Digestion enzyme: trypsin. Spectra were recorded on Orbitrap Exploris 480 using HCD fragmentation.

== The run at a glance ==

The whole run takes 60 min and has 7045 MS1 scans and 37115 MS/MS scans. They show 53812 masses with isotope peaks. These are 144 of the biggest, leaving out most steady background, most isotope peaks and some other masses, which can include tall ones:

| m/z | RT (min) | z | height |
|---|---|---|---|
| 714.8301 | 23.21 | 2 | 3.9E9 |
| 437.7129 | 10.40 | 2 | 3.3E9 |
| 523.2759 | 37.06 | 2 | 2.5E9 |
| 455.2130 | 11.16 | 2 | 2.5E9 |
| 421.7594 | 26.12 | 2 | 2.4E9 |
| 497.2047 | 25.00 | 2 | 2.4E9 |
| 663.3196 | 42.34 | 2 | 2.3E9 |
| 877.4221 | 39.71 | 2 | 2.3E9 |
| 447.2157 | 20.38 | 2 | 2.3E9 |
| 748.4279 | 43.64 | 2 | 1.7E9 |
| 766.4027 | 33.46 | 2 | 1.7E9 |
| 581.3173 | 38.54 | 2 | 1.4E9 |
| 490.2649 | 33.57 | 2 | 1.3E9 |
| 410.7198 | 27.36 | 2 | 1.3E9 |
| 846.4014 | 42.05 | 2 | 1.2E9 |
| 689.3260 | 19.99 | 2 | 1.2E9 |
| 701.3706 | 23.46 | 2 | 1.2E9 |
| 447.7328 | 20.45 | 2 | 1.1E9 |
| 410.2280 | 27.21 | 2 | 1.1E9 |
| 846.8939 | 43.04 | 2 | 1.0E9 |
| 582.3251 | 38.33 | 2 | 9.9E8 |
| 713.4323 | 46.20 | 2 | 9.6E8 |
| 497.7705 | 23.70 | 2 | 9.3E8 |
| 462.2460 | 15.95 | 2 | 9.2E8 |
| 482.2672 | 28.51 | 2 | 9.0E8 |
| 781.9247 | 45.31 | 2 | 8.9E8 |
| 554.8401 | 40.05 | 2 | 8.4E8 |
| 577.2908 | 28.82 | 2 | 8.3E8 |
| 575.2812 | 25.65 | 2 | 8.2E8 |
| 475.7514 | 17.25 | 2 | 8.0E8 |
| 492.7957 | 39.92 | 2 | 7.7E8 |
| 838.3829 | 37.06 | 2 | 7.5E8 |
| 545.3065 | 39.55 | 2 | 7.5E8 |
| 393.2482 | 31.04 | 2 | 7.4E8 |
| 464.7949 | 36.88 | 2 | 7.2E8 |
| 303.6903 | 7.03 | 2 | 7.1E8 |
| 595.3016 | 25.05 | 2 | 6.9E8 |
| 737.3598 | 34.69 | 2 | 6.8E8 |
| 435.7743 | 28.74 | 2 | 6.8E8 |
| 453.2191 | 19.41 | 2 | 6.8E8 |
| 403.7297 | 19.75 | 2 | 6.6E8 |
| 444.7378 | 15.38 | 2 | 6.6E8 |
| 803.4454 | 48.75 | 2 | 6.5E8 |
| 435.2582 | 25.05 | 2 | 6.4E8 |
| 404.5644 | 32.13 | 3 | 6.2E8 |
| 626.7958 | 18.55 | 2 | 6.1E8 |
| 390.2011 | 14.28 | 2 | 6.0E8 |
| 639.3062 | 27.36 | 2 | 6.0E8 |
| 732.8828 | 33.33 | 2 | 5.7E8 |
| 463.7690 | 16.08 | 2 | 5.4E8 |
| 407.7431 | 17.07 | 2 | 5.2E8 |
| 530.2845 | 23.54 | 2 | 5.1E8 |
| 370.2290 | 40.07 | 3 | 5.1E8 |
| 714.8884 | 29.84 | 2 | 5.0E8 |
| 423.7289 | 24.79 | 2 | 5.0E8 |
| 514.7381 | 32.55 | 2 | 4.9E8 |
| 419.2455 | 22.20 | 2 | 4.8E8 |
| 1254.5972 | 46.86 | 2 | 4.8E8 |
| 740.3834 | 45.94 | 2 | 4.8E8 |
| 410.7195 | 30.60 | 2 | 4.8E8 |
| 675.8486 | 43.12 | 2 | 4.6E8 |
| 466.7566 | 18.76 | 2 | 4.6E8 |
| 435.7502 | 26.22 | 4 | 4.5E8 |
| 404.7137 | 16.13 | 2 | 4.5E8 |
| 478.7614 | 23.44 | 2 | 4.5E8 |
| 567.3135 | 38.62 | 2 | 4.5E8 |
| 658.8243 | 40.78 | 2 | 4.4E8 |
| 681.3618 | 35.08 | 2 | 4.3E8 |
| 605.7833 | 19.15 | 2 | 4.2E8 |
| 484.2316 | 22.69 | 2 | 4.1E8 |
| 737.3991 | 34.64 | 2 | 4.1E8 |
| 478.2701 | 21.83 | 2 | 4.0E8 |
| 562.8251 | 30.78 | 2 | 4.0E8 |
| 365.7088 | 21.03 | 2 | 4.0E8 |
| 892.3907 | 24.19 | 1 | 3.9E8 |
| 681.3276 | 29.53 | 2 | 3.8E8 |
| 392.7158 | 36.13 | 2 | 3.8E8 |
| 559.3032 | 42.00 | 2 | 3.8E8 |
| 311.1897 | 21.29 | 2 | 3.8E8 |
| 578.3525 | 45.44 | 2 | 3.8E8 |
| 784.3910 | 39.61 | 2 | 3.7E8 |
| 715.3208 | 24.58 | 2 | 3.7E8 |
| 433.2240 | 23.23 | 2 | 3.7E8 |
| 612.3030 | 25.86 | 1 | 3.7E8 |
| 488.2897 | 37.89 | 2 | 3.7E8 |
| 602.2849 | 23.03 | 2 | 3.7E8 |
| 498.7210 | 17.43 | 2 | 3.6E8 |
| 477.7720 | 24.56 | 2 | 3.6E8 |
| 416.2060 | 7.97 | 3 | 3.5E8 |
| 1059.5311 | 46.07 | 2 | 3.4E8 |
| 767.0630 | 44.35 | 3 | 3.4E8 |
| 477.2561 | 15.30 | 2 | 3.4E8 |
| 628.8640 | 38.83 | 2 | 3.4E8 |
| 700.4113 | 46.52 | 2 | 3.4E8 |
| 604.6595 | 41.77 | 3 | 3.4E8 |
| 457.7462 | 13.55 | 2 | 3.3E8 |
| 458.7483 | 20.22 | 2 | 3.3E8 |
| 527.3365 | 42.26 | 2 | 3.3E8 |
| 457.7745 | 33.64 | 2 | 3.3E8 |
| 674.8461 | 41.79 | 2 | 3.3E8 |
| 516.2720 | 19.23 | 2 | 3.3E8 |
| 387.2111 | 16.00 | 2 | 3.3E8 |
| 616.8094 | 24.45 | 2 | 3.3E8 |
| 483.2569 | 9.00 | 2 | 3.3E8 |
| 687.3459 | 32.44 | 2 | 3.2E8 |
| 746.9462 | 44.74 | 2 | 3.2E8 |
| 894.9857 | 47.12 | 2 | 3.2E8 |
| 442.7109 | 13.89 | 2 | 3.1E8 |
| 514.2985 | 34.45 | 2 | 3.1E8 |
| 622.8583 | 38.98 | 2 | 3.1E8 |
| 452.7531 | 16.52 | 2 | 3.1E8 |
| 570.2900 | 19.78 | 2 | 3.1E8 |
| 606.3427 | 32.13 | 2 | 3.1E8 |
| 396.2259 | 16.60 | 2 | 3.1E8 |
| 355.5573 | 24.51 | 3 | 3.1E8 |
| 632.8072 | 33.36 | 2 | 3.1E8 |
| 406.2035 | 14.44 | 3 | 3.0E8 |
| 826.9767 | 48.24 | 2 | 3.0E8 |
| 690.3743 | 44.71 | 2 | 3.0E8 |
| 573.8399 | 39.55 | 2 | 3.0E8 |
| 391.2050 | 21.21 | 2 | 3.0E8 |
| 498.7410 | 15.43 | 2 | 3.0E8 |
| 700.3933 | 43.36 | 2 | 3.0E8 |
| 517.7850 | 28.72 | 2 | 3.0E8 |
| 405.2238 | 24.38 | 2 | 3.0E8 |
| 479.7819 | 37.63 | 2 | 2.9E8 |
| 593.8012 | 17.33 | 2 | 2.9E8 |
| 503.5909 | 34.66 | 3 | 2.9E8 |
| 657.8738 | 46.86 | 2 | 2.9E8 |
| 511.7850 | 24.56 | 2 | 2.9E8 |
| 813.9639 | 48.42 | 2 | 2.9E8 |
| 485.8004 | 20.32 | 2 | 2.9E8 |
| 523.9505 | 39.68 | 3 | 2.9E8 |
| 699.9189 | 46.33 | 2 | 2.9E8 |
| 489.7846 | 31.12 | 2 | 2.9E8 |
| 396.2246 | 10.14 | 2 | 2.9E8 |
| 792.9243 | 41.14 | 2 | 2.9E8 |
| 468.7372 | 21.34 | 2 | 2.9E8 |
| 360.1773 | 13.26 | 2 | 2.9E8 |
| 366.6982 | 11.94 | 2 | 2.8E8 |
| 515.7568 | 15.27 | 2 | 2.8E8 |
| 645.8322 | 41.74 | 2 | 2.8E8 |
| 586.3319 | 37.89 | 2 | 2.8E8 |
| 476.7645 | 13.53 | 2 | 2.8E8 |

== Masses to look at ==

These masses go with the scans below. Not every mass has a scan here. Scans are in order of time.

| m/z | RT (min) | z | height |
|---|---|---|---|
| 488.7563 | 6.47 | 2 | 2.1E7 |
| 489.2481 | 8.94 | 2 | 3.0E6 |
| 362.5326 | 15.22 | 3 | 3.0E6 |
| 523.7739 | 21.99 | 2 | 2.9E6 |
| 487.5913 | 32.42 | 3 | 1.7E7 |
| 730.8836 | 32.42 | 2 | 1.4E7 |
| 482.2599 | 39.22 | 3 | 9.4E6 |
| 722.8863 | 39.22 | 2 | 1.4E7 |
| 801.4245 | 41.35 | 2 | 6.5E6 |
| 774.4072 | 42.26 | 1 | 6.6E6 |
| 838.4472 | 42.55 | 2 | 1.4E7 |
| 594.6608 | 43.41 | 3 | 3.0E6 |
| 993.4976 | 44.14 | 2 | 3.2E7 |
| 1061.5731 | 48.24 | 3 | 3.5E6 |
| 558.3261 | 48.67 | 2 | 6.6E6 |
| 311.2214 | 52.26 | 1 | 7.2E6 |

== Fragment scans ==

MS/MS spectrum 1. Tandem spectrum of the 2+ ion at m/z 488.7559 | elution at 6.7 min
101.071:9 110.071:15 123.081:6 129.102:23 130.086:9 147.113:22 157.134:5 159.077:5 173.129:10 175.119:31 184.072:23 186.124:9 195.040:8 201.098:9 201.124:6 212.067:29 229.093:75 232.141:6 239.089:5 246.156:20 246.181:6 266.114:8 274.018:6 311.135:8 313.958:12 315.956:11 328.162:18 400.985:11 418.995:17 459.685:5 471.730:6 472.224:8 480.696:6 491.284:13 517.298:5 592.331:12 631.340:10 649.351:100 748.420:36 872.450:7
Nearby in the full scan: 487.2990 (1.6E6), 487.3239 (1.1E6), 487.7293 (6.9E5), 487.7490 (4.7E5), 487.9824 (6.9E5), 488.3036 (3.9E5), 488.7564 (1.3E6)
Suggested sequence: NNVGTGSTVK (99%)
Assigned peaks:
m/z 147.11: y1
m/z 246.18: y2
m/z 491.28: y5
m/z 592.33: y6
m/z 649.35: y7
m/z 748.42: y8
m/z 229.09: b2
m/z 328.16: b3
m/z 129.10: y1-H2O
m/z 130.09: y1-NH3
m/z 631.34: y7-H2O
m/z 212.07: b2-NH3
m/z 311.14: b3-NH3
m/z 201.10: a2
m/z 159.08: int GT
m/z 173.13: int TV-CO
m/z 201.12: int TV

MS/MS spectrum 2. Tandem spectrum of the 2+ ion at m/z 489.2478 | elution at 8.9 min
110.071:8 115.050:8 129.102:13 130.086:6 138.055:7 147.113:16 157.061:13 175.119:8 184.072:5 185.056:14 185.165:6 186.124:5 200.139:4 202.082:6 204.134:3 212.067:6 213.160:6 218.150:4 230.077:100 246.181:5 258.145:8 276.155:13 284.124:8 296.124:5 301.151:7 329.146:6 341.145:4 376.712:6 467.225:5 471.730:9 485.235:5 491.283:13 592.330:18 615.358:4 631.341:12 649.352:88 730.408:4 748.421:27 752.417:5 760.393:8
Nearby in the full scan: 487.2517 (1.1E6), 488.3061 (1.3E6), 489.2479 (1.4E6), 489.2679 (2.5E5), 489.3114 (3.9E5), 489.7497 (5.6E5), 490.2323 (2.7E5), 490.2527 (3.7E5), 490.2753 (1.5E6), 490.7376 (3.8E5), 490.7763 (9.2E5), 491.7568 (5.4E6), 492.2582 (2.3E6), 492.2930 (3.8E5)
Relative to scan 1, the neutral mass is about 0.98 Da heavier. Shared peaks include that scan's y1, y2, y5, y6, y7 and y8. Moved by the same mass: scan 1's b2 to 230.08, b3 to 329.15.
Suggested sequence: N[Deamidated]NVGTGSTVK (55%) / NN[Deamidated]VGTGSTVK (40%)
Assigned peaks under the best match:
m/z 147.11: y1
m/z 246.18: y2
m/z 491.28: y5
m/z 592.33: y6
m/z 649.35: y7
m/z 748.42: y8
m/z 230.08: b2
m/z 329.15: b3
m/z 129.10: y1-H2O
m/z 130.09: y1-NH3
m/z 631.34: y7-H2O
m/z 730.41: y8-H2O
m/z 212.07: b2-H2O
m/z 202.08: a2
m/z 301.15: a3
m/z 258.15: int VGT

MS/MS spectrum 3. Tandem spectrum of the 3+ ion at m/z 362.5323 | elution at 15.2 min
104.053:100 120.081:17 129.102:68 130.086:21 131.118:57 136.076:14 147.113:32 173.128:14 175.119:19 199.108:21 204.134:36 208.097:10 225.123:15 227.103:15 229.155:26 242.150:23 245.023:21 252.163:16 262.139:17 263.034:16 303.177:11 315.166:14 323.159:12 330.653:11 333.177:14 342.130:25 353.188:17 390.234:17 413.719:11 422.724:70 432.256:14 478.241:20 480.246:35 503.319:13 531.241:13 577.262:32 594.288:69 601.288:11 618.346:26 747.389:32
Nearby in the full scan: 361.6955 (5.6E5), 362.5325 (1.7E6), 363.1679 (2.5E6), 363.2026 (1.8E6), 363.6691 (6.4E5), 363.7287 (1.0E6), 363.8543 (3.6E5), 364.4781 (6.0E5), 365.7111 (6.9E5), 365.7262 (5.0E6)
Suggested sequence: LQPEDIKDK (99%)
Assigned peaks:
m/z 147.11: y1
m/z 262.14: y2
m/z 390.23: y3
m/z 503.32: y4
m/z 252.16: y4(2+)
m/z 618.35: y5
m/z 747.39: y6
m/z 422.72: y7(2+)
m/z 242.15: b2
m/z 129.10: y1-H2O
m/z 130.09: y1-NH3
m/z 413.72: y7-H2O(2+)
m/z 478.24: y8-NH3(2+)
m/z 225.12: b2-NH3
m/z 342.13: int PED

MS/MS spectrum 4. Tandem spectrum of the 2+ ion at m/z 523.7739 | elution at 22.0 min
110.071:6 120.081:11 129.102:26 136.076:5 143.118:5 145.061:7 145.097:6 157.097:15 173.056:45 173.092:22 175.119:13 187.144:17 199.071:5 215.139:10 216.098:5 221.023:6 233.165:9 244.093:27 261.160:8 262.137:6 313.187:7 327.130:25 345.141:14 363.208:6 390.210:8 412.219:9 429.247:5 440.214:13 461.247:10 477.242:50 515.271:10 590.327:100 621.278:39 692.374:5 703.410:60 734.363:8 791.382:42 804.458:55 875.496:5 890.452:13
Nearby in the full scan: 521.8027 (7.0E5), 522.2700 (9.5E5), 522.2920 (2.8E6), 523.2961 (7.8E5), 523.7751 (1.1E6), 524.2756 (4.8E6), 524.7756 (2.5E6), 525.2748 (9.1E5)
Suggested sequence: GVVGIC[Carbamidomethyl]AGSAR (99%)
Assigned peaks:
m/z 175.12: y1
m/z 390.21: y4
m/z 461.25: y5
m/z 621.28: y6
m/z 734.36: y7
m/z 791.38: y8
m/z 890.45: y9
m/z 157.10: b2
m/z 313.19: b4
m/z 129.10: a2
m/z 216.10: int AGS

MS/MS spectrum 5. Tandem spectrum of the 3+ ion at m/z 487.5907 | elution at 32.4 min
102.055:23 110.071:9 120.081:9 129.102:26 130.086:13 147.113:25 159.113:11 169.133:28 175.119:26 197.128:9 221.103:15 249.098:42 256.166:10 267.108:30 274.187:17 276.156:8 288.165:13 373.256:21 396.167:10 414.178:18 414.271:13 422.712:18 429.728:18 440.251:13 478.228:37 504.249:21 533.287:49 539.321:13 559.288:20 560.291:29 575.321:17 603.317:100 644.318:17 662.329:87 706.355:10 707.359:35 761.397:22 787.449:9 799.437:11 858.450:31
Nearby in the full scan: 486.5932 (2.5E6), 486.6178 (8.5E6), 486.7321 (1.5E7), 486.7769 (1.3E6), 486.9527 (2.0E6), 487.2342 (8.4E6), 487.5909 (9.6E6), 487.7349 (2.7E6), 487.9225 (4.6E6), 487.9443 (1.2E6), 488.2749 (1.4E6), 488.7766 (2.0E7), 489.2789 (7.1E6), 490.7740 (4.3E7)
Suggested sequence: KLDM[Oxidation]VPVEC[Carbamidomethyl]VVR (99%)
Assigned peaks:
m/z 175.12: y1
m/z 274.19: y2
m/z 373.26: y3
m/z 533.29: y4
m/z 662.33: y5
m/z 761.40: y6
m/z 858.45: y7
m/z 429.73: y7(2+)
m/z 504.25: b4
m/z 603.32: b5
m/z 799.44: b7
m/z 644.32: y5-H2O
m/z 440.25: b4-CH4SO
m/z 539.32: b5-CH4SO
m/z 575.32: a5
m/z 169.13: int VP-CO
m/z 197.13: int VP
m/z 102.06: Imm-E

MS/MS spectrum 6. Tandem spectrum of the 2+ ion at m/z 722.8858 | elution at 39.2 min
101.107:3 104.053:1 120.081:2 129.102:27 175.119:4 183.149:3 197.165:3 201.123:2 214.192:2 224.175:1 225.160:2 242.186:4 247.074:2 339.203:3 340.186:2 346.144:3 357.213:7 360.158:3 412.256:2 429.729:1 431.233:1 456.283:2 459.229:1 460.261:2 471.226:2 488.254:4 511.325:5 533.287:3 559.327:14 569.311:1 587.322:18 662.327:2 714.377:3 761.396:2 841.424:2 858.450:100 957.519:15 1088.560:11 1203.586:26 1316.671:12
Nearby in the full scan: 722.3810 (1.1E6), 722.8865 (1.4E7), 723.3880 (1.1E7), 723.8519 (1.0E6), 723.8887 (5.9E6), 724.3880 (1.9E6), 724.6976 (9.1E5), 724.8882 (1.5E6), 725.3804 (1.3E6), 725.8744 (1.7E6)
Relative to scan 5, the neutral mass is about 15.99 Da lighter. Recurring here: that scan's y1, y4, y5, y6, y7 and y7(2+). Moved by the same mass: scan 5's b4 to 488.25, b5 to 587.32.
Suggested sequence: KLDMVPVEC[Carbamidomethyl]VVR (99%)
Assigned peaks:
m/z 175.12: y1
m/z 533.29: y4
m/z 662.33: y5
m/z 761.40: y6
m/z 858.45: y7
m/z 429.73: y7(2+)
m/z 957.52: y8
m/z 1088.56: y9
m/z 1203.59: y10
m/z 1316.67: y11
m/z 242.19: b2
m/z 357.21: b3
m/z 488.25: b4
m/z 587.32: b5
m/z 841.42: y7-NH3
m/z 224.18: b2-H2O
m/z 225.16: b2-NH3
m/z 339.20: b3-H2O
m/z 340.19: b3-NH3
m/z 471.23: b4-NH3
m/z 569.31: b5-H2O
m/z 101.11: a1
m/z 214.19: a2
m/z 460.26: a4
m/z 559.33: a5
m/z 714.38: parent-NH3(2+)
m/z 247.07: int DM
m/z 346.14: int DMV
m/z 360.16: int LDM
m/z 459.23: int LDMV
m/z 104.05: Imm-M

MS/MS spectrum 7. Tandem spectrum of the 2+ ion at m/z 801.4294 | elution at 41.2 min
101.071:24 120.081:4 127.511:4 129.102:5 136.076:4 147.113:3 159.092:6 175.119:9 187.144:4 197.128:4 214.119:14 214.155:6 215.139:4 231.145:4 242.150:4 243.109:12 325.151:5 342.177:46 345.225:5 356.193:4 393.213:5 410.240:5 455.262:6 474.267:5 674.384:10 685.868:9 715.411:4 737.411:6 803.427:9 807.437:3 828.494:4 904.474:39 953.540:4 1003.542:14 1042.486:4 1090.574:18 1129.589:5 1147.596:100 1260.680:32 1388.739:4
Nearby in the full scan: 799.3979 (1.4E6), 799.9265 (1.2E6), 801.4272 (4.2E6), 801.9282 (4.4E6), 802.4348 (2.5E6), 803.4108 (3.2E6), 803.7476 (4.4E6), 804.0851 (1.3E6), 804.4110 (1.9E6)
Suggested sequence: not identified

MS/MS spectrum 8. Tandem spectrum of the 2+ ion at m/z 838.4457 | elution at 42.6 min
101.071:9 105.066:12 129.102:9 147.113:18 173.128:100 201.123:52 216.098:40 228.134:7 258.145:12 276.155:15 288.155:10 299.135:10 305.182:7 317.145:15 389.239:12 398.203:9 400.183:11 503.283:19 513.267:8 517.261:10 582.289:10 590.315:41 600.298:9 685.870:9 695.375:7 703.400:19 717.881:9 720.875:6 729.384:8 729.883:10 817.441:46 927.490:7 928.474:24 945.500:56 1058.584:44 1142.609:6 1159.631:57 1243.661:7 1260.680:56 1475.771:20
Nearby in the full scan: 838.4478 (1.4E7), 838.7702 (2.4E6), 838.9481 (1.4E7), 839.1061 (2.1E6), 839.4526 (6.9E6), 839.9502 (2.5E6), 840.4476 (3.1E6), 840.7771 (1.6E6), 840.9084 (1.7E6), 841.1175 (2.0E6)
Suggested sequence: SISQTTLQNLSNLEK (99%)
Assigned peaks:
m/z 147.11: y1
m/z 276.16: y2
m/z 389.24: y3
m/z 503.28: y4
m/z 590.32: y5
m/z 703.40: y6
m/z 817.44: y7
m/z 945.50: y8
m/z 1058.58: y9
m/z 1159.63: y10
m/z 1260.68: y11
m/z 1475.77: y13
m/z 201.12: b2
m/z 288.16: b3
m/z 517.26: b5
m/z 129.10: y1-H2O
m/z 258.15: y2-H2O
m/z 927.49: y8-H2O
m/z 928.47: y8-NH3
m/z 1142.61: y10-NH3
m/z 1243.66: y11-NH3
m/z 685.87: y12-H2O(2+)
m/z 729.38: y13-H2O(2+)
m/z 398.20: b4-H2O
m/z 600.30: b6-H2O
m/z 173.13: a2
m/z 216.10: int SQ
m/z 228.13: int NL
m/z 299.14: int SQT-H2O
m/z 317.15: int SQT
m/z 101.07: Imm-Q
m/z 729.88: y13-H2O(2+) iso1

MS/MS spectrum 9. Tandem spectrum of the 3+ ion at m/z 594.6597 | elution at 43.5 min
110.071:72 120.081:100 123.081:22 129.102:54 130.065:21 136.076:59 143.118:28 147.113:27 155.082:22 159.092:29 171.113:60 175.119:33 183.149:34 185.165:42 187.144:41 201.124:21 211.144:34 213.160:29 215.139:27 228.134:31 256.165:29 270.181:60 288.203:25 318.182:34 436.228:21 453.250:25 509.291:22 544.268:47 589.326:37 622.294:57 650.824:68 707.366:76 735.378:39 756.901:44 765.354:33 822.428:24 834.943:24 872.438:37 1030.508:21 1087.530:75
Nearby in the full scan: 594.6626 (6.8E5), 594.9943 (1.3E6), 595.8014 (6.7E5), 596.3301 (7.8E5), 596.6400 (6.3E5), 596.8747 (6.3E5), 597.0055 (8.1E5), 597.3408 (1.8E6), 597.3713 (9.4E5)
Suggested sequence: IGVVLNVGSAHIGEFGGR (99%)
Assigned peaks:
m/z 175.12: y1
m/z 436.23: y4
m/z 622.29: y6
m/z 735.38: y7
m/z 872.44: y8
m/z 1030.51: y10
m/z 1087.53: y11
m/z 544.27: y11(2+)
m/z 650.82: y13(2+)
m/z 707.37: y14(2+)
m/z 756.90: y15(2+)
m/z 834.94: y17(2+)
m/z 171.11: b2
m/z 270.18: b3
m/z 143.12: a2
m/z 185.17: int VL-CO
m/z 213.16: int VL
m/z 228.13: int LN
m/z 256.17: int GVV
m/z 110.07: Imm-H
m/z 120.08: Imm-F

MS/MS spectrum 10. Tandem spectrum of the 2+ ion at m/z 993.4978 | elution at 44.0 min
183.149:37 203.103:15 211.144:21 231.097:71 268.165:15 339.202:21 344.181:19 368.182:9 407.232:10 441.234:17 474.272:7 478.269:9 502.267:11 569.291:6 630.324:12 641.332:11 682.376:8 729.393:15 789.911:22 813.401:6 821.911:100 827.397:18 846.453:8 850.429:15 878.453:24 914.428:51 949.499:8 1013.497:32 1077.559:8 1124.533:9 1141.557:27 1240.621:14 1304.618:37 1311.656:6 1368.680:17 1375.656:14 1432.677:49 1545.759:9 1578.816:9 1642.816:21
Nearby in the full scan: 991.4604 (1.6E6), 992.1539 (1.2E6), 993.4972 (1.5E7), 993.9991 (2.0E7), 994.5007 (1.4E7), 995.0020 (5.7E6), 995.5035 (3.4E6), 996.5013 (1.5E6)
Suggested sequence: TELPIGAYQVSGEYAM[Oxidation]IK (50%) / TELPLGAYQVSGEYAM[Oxidation]IK (50%)
Assigned peaks under the best match:
m/z 407.23: y3
m/z 478.27: y4
m/z 641.33: y5
m/z 827.40: y7
m/z 914.43: y8
m/z 1013.50: y9
m/z 1141.56: y10
m/z 1304.62: y11
m/z 1375.66: y12
m/z 1432.68: y13
m/z 1545.76: y14
m/z 1642.82: y15
m/z 821.91: y15(2+)
m/z 878.45: y16(2+)
m/z 231.10: b2
m/z 344.18: b3
m/z 441.23: b4
m/z 682.38: b7
m/z 850.43: y8-CH4SO
m/z 949.50: y9-CH4SO
m/z 1077.56: y10-CH4SO
m/z 1124.53: y10-NH3
m/z 1240.62: y11-CH4SO
m/z 1311.66: y12-CH4SO
m/z 1368.68: y13-CH4SO
m/z 1578.82: y15-CH4SO
m/z 789.91: y15-CH4SO(2+)
m/z 813.40: y15-NH3(2+)
m/z 846.45: y16-CH4SO(2+)
m/z 203.10: a2
m/z 183.15: int LP-CO
m/z 211.14: int LP
m/z 268.17: int PIG
m/z 339.20: int PIGA
m/z 502.27: int PIGAY
m/z 630.32: int PIGAYQ

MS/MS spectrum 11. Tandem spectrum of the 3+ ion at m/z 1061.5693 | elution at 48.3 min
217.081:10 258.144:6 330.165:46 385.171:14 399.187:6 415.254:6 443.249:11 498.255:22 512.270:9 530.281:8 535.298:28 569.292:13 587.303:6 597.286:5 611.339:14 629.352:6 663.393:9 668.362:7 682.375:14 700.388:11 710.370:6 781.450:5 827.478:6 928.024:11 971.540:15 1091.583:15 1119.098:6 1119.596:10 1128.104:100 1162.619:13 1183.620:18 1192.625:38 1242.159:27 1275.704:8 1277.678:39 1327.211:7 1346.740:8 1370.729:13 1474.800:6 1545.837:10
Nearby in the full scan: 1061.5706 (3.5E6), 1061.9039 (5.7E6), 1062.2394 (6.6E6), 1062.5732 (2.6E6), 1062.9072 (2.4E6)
Suggested sequence: TDLISVAVEPTDSPVIAQALAGEEIKPGPHK (99%)
Assigned peaks:
m/z 535.30: y5
m/z 663.39: y6
m/z 1091.58: y10
m/z 1162.62: y11
m/z 1275.70: y12
m/z 1346.74: y13
m/z 1474.80: y14
m/z 1545.84: y15
m/z 928.02: y18(2+)
m/z 971.54: y19(2+)
m/z 1128.10: y22(2+)
m/z 1192.63: y23(2+)
m/z 1242.16: y24(2+)
m/z 1277.68: y25(2+)
m/z 1327.21: y26(2+)
m/z 1370.73: y27(2+)
m/z 217.08: b2
m/z 330.17: b3
m/z 443.25: b4
m/z 530.28: b5
m/z 629.35: b6
m/z 700.39: b7
m/z 1119.10: y22-H2O(2+)
m/z 1119.60: y22-NH3(2+)
m/z 1183.62: y23-H2O(2+)
m/z 512.27: b5-H2O
m/z 611.34: b6-H2O
m/z 682.38: b7-H2O
m/z 781.45: b8-H2O
m/z 415.25: a4
m/z 258.14: int SVA
m/z 399.19: int DSPV
m/z 597.29: int PTDSPV

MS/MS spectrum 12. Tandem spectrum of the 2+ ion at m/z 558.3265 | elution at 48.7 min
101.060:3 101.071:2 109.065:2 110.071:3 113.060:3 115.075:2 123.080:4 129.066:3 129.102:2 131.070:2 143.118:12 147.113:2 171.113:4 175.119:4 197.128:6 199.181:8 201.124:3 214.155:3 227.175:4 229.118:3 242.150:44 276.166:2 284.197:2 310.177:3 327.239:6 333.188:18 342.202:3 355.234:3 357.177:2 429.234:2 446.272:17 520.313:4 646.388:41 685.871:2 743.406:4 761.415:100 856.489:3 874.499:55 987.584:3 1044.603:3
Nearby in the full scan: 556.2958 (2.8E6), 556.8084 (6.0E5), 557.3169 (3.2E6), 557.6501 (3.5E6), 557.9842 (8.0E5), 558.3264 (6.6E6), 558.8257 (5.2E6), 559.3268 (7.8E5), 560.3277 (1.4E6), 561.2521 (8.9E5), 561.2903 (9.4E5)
Suggested sequence: AGLLDSLLGTR (99%)
Assigned peaks:
m/z 175.12: y1
m/z 276.17: y2
m/z 333.19: y3
m/z 446.27: y4
m/z 646.39: y6
m/z 761.42: y7
m/z 874.50: y8
m/z 987.58: y9
m/z 1044.60: y10
m/z 129.07: b2
m/z 242.15: b3
m/z 355.23: b4
m/z 743.41: y7-H2O
m/z 856.49: y8-H2O
m/z 101.07: a2
m/z 214.16: a3
m/z 327.24: a4
m/z 143.12: int GL-CO
m/z 171.11: int GL
m/z 199.18: int LL-CO
m/z 201.12: int SL
m/z 227.18: int LL
m/z 229.12: int LD
m/z 284.20: int GLL
m/z 342.20: int LLD
m/z 429.23: int LLDS

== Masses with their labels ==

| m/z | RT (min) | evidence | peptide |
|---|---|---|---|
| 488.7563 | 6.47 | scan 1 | NNVGTGSTVK |
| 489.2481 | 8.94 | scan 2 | N[Deamidated]NVGTGSTVK (site uncertain) |
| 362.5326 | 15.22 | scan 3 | LQPEDIKDK |
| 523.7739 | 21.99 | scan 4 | GVVGIC[Carbamidomethyl]AGSAR |
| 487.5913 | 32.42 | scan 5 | KLDM[Oxidation]VPVEC[Carbamidomethyl]VVR |
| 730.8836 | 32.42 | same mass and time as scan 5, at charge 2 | KLDM[Oxidation]VPVEC[Carbamidomethyl]VVR |
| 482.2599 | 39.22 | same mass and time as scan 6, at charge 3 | KLDMVPVEC[Carbamidomethyl]VVR |
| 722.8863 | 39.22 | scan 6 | KLDMVPVEC[Carbamidomethyl]VVR |
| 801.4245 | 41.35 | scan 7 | no label |
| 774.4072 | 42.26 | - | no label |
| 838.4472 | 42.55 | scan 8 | SISQTTLQNLSNLEK |
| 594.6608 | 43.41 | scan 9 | IGVVLNVGSAHIGEFGGR |
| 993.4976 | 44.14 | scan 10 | TELPIGAYQVSGEYAM[Oxidation]IK (I or L uncertain) |
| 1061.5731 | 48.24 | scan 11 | TDLISVAVEPTDSPVIAQALAGEEIKPGPHK |
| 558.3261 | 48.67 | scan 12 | AGLLDSLLGTR |
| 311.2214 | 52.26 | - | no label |